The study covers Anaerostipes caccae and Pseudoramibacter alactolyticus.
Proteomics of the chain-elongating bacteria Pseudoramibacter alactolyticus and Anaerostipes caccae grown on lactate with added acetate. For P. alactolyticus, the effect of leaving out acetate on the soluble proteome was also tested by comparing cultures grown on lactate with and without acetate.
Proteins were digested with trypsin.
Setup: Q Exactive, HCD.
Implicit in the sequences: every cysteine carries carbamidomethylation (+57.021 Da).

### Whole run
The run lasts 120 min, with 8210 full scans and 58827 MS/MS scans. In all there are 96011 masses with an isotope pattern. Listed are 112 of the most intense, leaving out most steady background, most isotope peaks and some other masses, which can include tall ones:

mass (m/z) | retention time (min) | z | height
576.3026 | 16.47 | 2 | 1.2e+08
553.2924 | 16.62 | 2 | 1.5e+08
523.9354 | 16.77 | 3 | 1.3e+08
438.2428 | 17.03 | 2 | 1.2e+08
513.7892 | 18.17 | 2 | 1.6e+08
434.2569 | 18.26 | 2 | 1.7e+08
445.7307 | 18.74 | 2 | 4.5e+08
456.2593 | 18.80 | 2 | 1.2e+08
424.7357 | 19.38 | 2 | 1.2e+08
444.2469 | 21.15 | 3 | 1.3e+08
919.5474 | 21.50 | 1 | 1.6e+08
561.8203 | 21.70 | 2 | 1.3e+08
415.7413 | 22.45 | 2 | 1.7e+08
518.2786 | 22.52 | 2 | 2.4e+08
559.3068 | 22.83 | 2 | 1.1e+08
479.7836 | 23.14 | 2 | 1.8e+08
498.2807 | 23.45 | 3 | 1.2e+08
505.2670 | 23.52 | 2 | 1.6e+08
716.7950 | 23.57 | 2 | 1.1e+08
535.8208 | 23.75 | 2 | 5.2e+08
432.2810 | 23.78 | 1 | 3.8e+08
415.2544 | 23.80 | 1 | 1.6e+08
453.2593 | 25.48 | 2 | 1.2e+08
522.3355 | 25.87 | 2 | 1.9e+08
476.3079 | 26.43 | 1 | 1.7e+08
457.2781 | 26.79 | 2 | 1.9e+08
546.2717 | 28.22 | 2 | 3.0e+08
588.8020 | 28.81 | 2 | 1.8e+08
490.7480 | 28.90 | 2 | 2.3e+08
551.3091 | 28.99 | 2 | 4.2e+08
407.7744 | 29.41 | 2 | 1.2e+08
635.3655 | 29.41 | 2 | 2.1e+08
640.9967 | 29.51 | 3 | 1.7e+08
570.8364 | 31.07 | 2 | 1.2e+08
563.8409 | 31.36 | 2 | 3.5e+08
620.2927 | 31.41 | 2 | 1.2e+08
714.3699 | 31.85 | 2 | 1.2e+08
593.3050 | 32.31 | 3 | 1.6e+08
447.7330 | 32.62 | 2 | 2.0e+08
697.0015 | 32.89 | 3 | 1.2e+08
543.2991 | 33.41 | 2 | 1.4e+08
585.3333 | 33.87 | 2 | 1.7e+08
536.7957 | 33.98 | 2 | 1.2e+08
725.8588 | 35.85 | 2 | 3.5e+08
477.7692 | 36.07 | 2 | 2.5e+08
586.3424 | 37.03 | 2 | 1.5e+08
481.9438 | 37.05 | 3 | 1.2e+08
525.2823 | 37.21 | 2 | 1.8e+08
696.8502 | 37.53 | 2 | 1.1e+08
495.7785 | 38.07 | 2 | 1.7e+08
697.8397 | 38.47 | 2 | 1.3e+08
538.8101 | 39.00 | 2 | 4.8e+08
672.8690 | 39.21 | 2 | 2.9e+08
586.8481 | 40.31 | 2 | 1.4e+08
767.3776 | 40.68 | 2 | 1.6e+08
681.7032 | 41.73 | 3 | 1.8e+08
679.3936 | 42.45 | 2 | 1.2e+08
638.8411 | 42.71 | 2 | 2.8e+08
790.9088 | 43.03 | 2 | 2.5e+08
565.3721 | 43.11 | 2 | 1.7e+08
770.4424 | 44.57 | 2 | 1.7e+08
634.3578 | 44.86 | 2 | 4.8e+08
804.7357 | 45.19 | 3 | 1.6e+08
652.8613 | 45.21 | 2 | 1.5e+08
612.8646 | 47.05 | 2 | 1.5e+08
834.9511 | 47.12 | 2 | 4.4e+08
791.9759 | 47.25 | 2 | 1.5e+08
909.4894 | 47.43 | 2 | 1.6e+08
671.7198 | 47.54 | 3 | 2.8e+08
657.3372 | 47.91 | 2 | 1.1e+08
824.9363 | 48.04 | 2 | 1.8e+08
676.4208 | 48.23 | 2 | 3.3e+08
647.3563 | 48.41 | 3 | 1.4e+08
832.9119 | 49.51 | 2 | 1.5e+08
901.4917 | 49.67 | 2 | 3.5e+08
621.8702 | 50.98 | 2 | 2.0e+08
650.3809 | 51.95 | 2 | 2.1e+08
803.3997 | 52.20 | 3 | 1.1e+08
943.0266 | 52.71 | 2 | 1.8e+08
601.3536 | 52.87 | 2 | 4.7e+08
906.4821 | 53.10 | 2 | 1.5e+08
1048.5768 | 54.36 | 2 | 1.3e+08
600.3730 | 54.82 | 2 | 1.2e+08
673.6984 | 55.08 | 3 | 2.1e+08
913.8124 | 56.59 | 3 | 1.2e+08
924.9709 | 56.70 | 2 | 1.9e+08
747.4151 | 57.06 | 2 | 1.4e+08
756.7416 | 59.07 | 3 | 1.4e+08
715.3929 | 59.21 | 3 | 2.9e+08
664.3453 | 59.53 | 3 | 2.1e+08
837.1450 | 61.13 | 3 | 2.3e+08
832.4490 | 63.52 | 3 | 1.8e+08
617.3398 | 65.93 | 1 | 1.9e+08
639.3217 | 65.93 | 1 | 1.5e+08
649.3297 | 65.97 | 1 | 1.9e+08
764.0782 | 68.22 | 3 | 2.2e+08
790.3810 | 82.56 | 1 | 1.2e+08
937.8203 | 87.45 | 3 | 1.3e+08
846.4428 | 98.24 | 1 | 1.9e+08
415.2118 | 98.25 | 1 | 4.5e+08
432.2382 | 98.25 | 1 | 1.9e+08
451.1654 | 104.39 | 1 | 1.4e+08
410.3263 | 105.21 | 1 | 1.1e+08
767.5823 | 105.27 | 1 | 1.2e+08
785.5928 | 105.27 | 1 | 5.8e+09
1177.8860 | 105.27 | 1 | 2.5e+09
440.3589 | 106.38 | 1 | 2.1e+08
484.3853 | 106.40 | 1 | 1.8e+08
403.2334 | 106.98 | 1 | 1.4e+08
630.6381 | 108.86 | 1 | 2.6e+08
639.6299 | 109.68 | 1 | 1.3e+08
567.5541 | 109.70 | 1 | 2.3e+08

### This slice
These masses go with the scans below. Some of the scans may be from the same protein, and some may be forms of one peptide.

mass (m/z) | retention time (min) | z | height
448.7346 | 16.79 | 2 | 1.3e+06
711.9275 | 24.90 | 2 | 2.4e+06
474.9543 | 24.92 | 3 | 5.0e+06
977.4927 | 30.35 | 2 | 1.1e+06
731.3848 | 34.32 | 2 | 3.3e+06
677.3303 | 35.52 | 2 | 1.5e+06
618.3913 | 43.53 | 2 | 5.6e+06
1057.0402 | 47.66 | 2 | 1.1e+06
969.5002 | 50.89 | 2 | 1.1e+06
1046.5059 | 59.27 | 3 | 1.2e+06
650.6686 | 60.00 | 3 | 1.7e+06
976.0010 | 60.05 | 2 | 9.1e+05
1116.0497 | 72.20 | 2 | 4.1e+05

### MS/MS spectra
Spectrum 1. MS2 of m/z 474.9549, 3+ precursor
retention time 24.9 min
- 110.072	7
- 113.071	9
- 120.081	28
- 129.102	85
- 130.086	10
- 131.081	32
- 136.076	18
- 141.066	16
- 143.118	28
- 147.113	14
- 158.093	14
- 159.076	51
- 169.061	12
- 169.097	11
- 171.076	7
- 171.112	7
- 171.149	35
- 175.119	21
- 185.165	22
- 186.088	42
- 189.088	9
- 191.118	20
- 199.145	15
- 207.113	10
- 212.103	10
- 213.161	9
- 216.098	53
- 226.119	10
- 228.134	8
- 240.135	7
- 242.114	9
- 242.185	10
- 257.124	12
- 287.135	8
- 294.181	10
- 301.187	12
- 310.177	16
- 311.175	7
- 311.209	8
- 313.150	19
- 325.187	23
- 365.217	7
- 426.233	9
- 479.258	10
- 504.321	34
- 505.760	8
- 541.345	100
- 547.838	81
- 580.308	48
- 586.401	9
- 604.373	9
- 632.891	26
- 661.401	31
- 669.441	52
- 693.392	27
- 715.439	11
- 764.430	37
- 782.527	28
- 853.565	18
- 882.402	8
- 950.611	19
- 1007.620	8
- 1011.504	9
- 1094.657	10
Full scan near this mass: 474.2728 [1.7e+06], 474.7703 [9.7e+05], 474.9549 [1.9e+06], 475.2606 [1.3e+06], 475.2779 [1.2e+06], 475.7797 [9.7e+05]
Ion assignments: y1 +R at 175.119 | y5 at 541.345 | y6 +K at 669.441 | y7 +I at 782.527 | y8 +A at 853.565 | y9 +P at 950.611 | y10²⁺ +G at 504.321 | y11²⁺ +S at 547.838 | y13²⁺ +GL at 632.891 | y14²⁺ +G at 661.401 | b2 +TG at 159.076 | b3 +G at 216.098 | y1-NH3 at 158.093 | b2-H2O at 141.066 | b4-H2O at 311.175 | a2 at 131.081 | internal GL-CO at 143.118 | internal PA at 169.097 | internal GL at 171.112 | internal GPA at 226.119 | internal GGL at 228.134 | internal SGP at 242.114 | internal IK at 242.185 | internal SGPA at 313.150
Top hit: TGGLSGPAIKPVAVR 0.99

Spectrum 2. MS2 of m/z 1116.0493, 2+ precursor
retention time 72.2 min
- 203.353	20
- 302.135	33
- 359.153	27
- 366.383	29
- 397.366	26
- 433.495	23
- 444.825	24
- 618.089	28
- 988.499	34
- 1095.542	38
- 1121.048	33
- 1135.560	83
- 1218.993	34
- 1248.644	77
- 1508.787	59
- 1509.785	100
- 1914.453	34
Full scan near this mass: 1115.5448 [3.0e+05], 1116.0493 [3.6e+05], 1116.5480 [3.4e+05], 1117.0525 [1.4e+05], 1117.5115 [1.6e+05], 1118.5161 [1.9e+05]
Ion assignments: y8 at 988.499 | y9 +F at 1135.560 | y10 +L at 1248.644 | y12 +FL at 1508.787 | b9 at 1095.542 | y12 isotope at 1509.785
Top hit: YENDTVFLLFTCPQDVLR with an M+1 precursor 0.60

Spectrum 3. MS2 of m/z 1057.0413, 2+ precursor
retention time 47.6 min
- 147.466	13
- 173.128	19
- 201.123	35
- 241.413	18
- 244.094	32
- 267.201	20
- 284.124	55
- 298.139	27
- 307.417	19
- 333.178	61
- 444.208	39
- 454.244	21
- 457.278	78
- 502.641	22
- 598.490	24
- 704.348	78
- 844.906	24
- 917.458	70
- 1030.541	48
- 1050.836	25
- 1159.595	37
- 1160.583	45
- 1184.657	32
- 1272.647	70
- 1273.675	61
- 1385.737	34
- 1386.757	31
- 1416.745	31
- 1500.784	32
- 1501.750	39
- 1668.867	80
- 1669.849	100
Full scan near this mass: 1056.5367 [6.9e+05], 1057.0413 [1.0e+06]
Ion assignments: y4 at 457.278 | y6 +SC at 704.348 | y8 +NV at 917.458 | y9 +I at 1030.541 | y10 +E at 1159.595 | y11 +L at 1272.647 | y12 +L at 1385.737 | y13 +D at 1500.784 | y15 +PA at 1668.867 | b2 +LS at 201.123 | b4 +DQ at 444.208 | b3-H2O at 298.139 | a2 at 173.128 | internal DQ at 244.094 | internal PAD at 284.124
Top hit: LSDQPADLLEINVSCPNVK with an M+1 precursor 0.99

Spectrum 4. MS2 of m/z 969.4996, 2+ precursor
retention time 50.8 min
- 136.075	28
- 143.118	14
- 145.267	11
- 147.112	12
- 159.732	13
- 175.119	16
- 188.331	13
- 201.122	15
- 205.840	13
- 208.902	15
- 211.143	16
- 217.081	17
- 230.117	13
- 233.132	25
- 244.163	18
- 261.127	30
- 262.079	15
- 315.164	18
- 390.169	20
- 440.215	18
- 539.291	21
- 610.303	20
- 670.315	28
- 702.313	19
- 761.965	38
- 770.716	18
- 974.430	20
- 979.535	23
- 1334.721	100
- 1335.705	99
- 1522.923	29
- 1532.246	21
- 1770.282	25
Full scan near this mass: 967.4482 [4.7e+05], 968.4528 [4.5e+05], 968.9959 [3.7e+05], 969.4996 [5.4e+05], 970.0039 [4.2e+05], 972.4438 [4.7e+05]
Ion assignments: y1 +K at 147.112 | y6 at 610.303 | y13 at 1334.721 | b2 +M[+15.9949]I at 261.127 | b3 +E at 390.169 | b5-CH4SO at 440.215 | a2 at 233.132
Top hit: M[+15.9949]IEGGVPITSVNIGGMAFK with an M+1 precursor 0.85

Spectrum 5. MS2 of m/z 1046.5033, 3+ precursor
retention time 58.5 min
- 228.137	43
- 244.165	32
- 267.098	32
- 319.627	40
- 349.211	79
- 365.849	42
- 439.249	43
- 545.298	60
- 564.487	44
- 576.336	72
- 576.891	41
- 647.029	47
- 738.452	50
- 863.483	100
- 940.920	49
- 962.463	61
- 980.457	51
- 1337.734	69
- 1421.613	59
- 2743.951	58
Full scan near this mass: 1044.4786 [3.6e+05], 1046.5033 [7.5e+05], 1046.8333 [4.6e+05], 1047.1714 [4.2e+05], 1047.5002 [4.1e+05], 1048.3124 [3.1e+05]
Ion assignments: y3 +TTK at 349.211 | y6 +GAV at 576.336 | y9 +SSL at 863.483 | y13 at 1337.734 | b10 at 962.463 | b15 at 1421.613
Top hit: NPVTTGSGTFGSGEEYSEFVDLSSLGAVTTK 0.60

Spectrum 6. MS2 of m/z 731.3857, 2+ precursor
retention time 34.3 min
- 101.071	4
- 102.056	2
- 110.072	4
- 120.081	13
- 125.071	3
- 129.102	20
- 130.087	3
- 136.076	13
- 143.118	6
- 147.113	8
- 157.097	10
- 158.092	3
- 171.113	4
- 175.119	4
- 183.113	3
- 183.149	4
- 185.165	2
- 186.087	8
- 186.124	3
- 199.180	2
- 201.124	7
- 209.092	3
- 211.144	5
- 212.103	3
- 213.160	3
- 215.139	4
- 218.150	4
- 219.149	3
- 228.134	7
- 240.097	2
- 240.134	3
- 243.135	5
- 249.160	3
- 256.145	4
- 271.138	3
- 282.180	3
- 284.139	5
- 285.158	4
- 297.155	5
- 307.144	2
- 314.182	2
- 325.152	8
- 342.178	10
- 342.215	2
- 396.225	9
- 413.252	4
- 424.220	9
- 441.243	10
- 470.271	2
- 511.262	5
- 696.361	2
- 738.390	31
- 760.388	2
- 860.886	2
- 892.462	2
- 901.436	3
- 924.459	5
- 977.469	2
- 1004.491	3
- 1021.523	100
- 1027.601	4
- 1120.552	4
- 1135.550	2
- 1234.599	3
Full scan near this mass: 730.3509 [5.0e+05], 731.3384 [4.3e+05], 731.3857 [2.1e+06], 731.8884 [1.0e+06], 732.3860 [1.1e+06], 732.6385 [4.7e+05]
Ion assignments: y1 +R at 175.119 | y4 +PTP at 470.271 | y7 +PGN at 738.390 | y8 +W at 924.459 | y9 +P at 1021.523 | y9²⁺ at 511.262 | b2 +GV at 157.097 | b3 +A at 228.134 | b4 +N at 342.178 | b5 +V at 441.243 | y1-NH3 at 158.092 | y9-NH3 at 1004.491 | b4-NH3 at 325.152 | b5-NH3 at 424.220 | a2 at 129.102 | a4 at 314.182 | a5 at 413.252 | internal VA-CO at 143.118 | internal VA at 171.113 | internal AN at 186.087 | internal NP at 212.103 | internal PW-CO at 256.145 | internal PW at 284.139 | internal VAN at 285.158
Top hit: GVANVPWPGNPTPR 0.99

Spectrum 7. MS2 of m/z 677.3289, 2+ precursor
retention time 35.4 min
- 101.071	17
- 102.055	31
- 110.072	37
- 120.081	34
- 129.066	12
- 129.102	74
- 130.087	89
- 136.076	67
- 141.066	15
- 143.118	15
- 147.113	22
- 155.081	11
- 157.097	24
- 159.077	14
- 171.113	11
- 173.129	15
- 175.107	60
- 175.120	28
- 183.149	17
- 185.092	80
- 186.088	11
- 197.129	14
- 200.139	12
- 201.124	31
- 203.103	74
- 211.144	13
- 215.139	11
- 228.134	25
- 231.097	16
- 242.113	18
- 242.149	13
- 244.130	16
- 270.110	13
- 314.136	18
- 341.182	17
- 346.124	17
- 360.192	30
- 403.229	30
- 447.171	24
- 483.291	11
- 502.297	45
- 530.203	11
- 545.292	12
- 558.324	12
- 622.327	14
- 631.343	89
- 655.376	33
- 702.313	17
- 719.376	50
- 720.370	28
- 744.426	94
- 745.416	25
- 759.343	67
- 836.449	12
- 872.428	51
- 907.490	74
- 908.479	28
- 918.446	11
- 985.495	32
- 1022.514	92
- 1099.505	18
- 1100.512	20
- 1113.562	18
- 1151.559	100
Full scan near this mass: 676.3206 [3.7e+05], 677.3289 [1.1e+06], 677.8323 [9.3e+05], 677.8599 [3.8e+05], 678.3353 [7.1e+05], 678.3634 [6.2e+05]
Ion assignments: y1 +R at 175.120 | y3 +VE at 403.229 | y4 +V at 502.297 | y5 +E at 631.343 | y6 +L at 744.426 | y7 +Y at 907.490 | y8 +D at 1022.514 | y9 +E at 1151.559 | b2 +TT at 203.103 | b4 +ED at 447.171 | b2-H2O at 185.092 | b3-H2O at 314.136 | a2 at 175.107 | internal TE at 231.097 | internal TED at 346.124 | imm E at 102.055 | imm Y at 136.076
Top hit: TTEDYLEVVER 0.99

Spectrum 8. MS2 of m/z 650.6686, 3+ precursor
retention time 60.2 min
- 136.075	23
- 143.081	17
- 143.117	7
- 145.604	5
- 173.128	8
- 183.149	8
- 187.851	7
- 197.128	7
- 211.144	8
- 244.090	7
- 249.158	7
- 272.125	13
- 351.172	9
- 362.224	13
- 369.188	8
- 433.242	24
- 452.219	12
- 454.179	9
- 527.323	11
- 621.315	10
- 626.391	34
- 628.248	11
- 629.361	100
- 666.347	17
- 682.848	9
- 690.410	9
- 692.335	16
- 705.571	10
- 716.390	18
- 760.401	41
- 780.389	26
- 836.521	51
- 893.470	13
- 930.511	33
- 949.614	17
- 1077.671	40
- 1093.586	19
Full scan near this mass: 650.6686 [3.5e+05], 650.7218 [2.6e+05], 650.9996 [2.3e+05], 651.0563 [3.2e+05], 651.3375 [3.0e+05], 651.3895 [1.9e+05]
Ion assignments: y3 +GM[+15.9949]K at 351.172 | y4 +T at 452.219 | y6 +TL at 666.347 | y7 +N at 780.389 | y8 +I at 893.470 | y10 +SL at 1093.586 | b2 +AA at 143.081 | b3 +E at 272.125 | y7-CH4SO at 716.390 | y15-NH3²⁺ at 760.401
Top hit: AAEAAGSDALSLINTLTGM[+15.9949]K 0.90

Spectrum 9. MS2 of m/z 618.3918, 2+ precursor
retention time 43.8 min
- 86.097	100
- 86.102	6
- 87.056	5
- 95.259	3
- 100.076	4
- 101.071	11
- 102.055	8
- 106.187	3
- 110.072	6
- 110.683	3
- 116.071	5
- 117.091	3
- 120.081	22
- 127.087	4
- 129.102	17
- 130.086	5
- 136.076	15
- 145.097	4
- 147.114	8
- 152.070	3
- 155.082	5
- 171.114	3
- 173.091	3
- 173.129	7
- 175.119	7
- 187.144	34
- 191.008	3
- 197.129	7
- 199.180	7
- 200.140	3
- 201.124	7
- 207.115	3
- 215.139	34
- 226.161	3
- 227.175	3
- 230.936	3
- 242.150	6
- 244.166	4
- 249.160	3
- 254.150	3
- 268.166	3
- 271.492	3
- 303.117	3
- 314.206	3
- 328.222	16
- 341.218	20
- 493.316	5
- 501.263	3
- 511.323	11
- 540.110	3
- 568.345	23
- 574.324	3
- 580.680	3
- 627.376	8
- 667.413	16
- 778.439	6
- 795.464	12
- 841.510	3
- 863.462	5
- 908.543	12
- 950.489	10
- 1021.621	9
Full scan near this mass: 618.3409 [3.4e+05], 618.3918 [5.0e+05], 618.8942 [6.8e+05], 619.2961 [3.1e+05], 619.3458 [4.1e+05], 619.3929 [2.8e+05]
Ion assignments: y1 +K at 147.114 | y5 at 511.323 | y6 +G at 568.345 | y7 +V at 667.413 | y8 +Q at 795.464 | y9 +L at 908.543 | y10 +L at 1021.621 | b2 +TL at 215.139 | b3 +L at 328.222 | y1-H2O at 129.102 | y1-NH3 at 130.086 | y8-NH3 at 778.439 | b2-H2O at 197.129 | a2 at 187.144 | internal GP-CO at 127.087 | internal GP at 155.082 | internal GI at 171.114 | internal LL-CO at 199.180 | internal LL at 227.175 | internal LQ at 242.150 | internal VGP at 254.150 | internal PGI at 268.166 | internal LQV at 341.218 | imm L/I at 86.097 | imm Q at 101.071
Top hit: TLLLQVGPPGIK 0.99

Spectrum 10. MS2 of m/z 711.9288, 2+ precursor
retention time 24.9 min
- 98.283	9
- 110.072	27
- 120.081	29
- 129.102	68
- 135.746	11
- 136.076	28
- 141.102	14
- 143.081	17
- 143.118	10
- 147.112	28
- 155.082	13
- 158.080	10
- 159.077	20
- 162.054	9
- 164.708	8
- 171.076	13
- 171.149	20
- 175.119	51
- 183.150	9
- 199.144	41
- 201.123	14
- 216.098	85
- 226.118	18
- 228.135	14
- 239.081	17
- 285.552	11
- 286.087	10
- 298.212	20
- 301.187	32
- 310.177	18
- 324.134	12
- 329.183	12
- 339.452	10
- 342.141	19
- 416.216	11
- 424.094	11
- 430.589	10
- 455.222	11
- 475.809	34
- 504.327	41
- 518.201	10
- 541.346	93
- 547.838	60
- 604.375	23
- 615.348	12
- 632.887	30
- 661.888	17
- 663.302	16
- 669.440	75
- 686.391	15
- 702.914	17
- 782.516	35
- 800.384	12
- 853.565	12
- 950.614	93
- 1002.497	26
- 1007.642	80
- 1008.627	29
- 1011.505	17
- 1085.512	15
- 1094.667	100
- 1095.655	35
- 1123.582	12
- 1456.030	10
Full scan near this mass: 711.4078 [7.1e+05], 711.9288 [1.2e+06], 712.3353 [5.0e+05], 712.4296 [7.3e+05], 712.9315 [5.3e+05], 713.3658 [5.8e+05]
Same neutral mass as scan 1, at another charge and at about the same time. The peaks in common include that scan's y5, y6, y7, y8, y9, y10²⁺, y11²⁺ and y13²⁺.
Ion assignments: y1 +R at 175.119 | y5 at 541.346 | y6 +K at 669.440 | y7 +I at 782.516 | y8 +A at 853.565 | y9 +P at 950.614 | y9²⁺ at 475.809 | y10 +G at 1007.642 | y10²⁺ at 504.327 | y11 +S at 1094.667 | y11²⁺ at 547.838 | y12²⁺ +L at 604.375 | y13²⁺ +G at 632.887 | b2 +TG at 159.077 | b3 +G at 216.098 | b4 +L at 329.183 | b5 +S at 416.216 | b6-H2O at 455.222 | a4 at 301.187 | prec-H2O²⁺ at 702.914 | internal GP at 155.082 | internal LS at 201.123 | internal GPA at 226.118 | internal GGL at 228.135
Top hit: TGGLSGPAIKPVAVR 0.99

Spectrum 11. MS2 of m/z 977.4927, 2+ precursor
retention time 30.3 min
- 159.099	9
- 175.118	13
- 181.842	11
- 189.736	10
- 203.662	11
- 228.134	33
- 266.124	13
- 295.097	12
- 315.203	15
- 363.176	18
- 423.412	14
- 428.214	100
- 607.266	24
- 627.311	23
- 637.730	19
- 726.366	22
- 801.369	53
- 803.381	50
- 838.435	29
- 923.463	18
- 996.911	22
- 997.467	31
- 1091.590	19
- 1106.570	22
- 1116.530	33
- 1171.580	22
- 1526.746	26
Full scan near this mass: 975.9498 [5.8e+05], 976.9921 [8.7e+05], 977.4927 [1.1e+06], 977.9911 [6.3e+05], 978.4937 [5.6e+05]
Ion assignments: no ion series assigned
Top hit: no reliable match

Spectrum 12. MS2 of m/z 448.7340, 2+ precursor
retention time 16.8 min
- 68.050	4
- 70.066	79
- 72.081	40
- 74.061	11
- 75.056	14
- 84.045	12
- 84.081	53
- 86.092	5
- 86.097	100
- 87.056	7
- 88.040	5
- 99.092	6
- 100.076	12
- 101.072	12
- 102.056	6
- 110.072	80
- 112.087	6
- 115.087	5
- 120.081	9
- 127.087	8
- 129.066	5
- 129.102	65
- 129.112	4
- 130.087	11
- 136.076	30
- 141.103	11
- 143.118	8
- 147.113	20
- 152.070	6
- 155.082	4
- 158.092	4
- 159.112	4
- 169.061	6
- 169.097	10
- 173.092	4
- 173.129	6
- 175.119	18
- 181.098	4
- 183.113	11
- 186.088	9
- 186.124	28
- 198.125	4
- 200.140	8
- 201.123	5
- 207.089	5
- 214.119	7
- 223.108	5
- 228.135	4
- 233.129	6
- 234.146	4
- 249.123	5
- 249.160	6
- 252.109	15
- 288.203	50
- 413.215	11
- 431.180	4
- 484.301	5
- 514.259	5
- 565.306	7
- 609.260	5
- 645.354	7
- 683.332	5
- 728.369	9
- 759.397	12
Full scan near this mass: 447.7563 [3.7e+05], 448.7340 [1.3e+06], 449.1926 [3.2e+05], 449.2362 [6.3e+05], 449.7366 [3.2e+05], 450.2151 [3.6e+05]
Ion assignments: y1 +R at 175.119 | y2 +I at 288.203 | y5 +IED at 645.354 | y6 +N at 759.397 | b2 +HN at 252.109 | b5 +IED at 609.260 | y1-NH3 at 158.092 | y4-H2O at 514.259 | imm E-H2O at 84.045 | imm L/I at 86.097 | imm N at 87.056 | imm D at 88.040 | imm E at 102.056 | imm H at 110.072 | imm R-NH3 at 112.087 | imm R at 129.112
Top hit: HNIEDIR 0.85

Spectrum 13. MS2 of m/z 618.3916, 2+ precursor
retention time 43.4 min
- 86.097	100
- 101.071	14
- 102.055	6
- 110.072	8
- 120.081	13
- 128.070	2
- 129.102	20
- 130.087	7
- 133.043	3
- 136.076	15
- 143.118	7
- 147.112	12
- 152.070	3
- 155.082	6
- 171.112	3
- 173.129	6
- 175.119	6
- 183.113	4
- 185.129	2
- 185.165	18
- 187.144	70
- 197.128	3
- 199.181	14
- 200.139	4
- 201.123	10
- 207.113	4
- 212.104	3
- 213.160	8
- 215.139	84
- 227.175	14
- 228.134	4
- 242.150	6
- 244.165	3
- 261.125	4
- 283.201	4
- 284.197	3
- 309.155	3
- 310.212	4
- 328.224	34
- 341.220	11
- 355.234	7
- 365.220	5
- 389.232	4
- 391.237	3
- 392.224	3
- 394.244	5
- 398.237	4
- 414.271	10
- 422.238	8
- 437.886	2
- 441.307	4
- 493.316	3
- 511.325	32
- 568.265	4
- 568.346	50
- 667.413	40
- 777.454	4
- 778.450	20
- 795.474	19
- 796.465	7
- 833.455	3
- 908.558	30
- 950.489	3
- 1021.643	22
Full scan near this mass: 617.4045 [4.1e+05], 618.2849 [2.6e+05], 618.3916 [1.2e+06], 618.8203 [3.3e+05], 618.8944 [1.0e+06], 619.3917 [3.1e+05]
The same precursor as scan 9 and at about the same time. Recurring here: that scan's b3, y1, y5, y6, y7, y8, y9 and y10.
Ion assignments: y1 +K at 147.112 | y4 +PGI at 414.271 | y5 +P at 511.325 | y6 +G at 568.346 | y7 +V at 667.413 | y8 +Q at 795.474 | y8²⁺ at 398.237 | y9 +L at 908.558 | y10 +L at 1021.643 | b2 +TL at 215.139 | b3 +L at 328.224 | b4 +L at 441.307 | y1-H2O at 129.102 | y1-NH3 at 130.087 | y8-NH3 at 778.450 | b2-H2O at 197.128 | b3-H2O at 310.212 | a2 at 187.144 | internal GI-CO at 143.118 | internal GP at 155.082 | internal GI at 171.112 | internal LL-CO at 199.181 | internal QV-CO at 200.139 | internal LL at 227.175 | internal QV at 228.134 | internal LQ at 242.150 | internal GPPG at 309.155 | internal LQV at 341.220 | internal LLQ at 355.234 | internal PPGI at 365.220 | imm L/I at 86.097 | imm Q at 101.071
Top hit: TLLLQVGPPGIK 0.99

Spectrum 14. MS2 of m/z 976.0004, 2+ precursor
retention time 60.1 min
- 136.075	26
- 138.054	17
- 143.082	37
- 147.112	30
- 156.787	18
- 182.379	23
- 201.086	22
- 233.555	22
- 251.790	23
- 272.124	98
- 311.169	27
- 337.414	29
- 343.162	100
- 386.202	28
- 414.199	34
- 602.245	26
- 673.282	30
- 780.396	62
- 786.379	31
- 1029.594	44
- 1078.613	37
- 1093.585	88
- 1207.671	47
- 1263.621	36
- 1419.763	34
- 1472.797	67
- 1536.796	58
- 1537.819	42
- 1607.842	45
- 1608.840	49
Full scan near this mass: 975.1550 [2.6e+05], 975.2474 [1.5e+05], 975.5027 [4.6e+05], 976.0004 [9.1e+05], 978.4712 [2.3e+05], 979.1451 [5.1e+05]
Ion assignments: y1 +K at 147.112 | y7 at 780.396 | y10 +SLI at 1093.585 | y15 at 1536.796 | y16 +A at 1607.842 | b2 +AA at 143.082 | b3 +E at 272.124 | b4 +A at 343.162 | b5 +A at 414.199 | b8 +GSD at 673.282 | y10-CH4SO at 1029.594 | y15-CH4SO at 1472.797 | a5 at 386.202 | internal AE at 201.086 | y16 isotope at 1608.840
Top hit: AAEAAGSDALSLINTLTGM[+15.9949]K with an M+1 precursor 0.90

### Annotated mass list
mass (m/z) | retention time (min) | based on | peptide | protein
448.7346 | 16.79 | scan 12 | HNIEDIR | pyrD
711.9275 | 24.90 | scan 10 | TGGLSGPAIKPVAVR | pyrD
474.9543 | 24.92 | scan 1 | TGGLSGPAIKPVAVR | pyrD
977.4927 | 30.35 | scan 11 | not assigned | -
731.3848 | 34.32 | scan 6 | GVANVPWPGNPTPR | pyrD
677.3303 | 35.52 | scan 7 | TTEDYLEVVER | pyrD
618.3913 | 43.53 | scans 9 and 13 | TLLLQVGPPGIK | PTS system, mannose/fructose/sorbose family, IIB component (B0MJC7)
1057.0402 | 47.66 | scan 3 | LSDQPADLLEINVSCPNVK with an M+1 precursor | pyrD
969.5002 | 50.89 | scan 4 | M[+15.9949]IEGGVPITSVNIGGMAFK with an M+1 precursor | PTS system, mannose/fructose/sorbose family, IIB component (B0MJC7)
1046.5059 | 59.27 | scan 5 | NPVTTGSGTFGSGEEYSEFVDLSSLGAVTTK (uncertain) | pyrD, if the peptide is right
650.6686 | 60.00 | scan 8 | AAEAAGSDALSLINTLTGM[+15.9949]K | pyrD
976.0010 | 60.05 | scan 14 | AAEAAGSDALSLINTLTGM[+15.9949]K with an M+1 precursor | pyrD
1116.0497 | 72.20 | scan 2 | YENDTVFLLFTCPQDVLR with an M+1 precursor (uncertain) | PTS system, mannose/fructose/sorbose family, IIB component (B0MJC7), if the peptide is right

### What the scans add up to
- Scans 1, 3, 6, 7, 8, 10, 12 and 14: 6 peptides of Dihydroorotate dehydrogenase (pyrD, B0MGQ9, Anaerostipes caccae). These scans cover residues 45-58, 103-132, 177-196, 210-224 and 287-293 of its 300 residues. Scan 5 may belong here too.
- Scans 4, 9 and 13: 2 peptides of PTS system, mannose/fructose/sorbose family, IIB component (ANACAC_03739, B0MJC7, Anaerostipes caccae). These scans cover residues 45-56 and 92-110 of its 157 residues. Scan 2 may belong here too.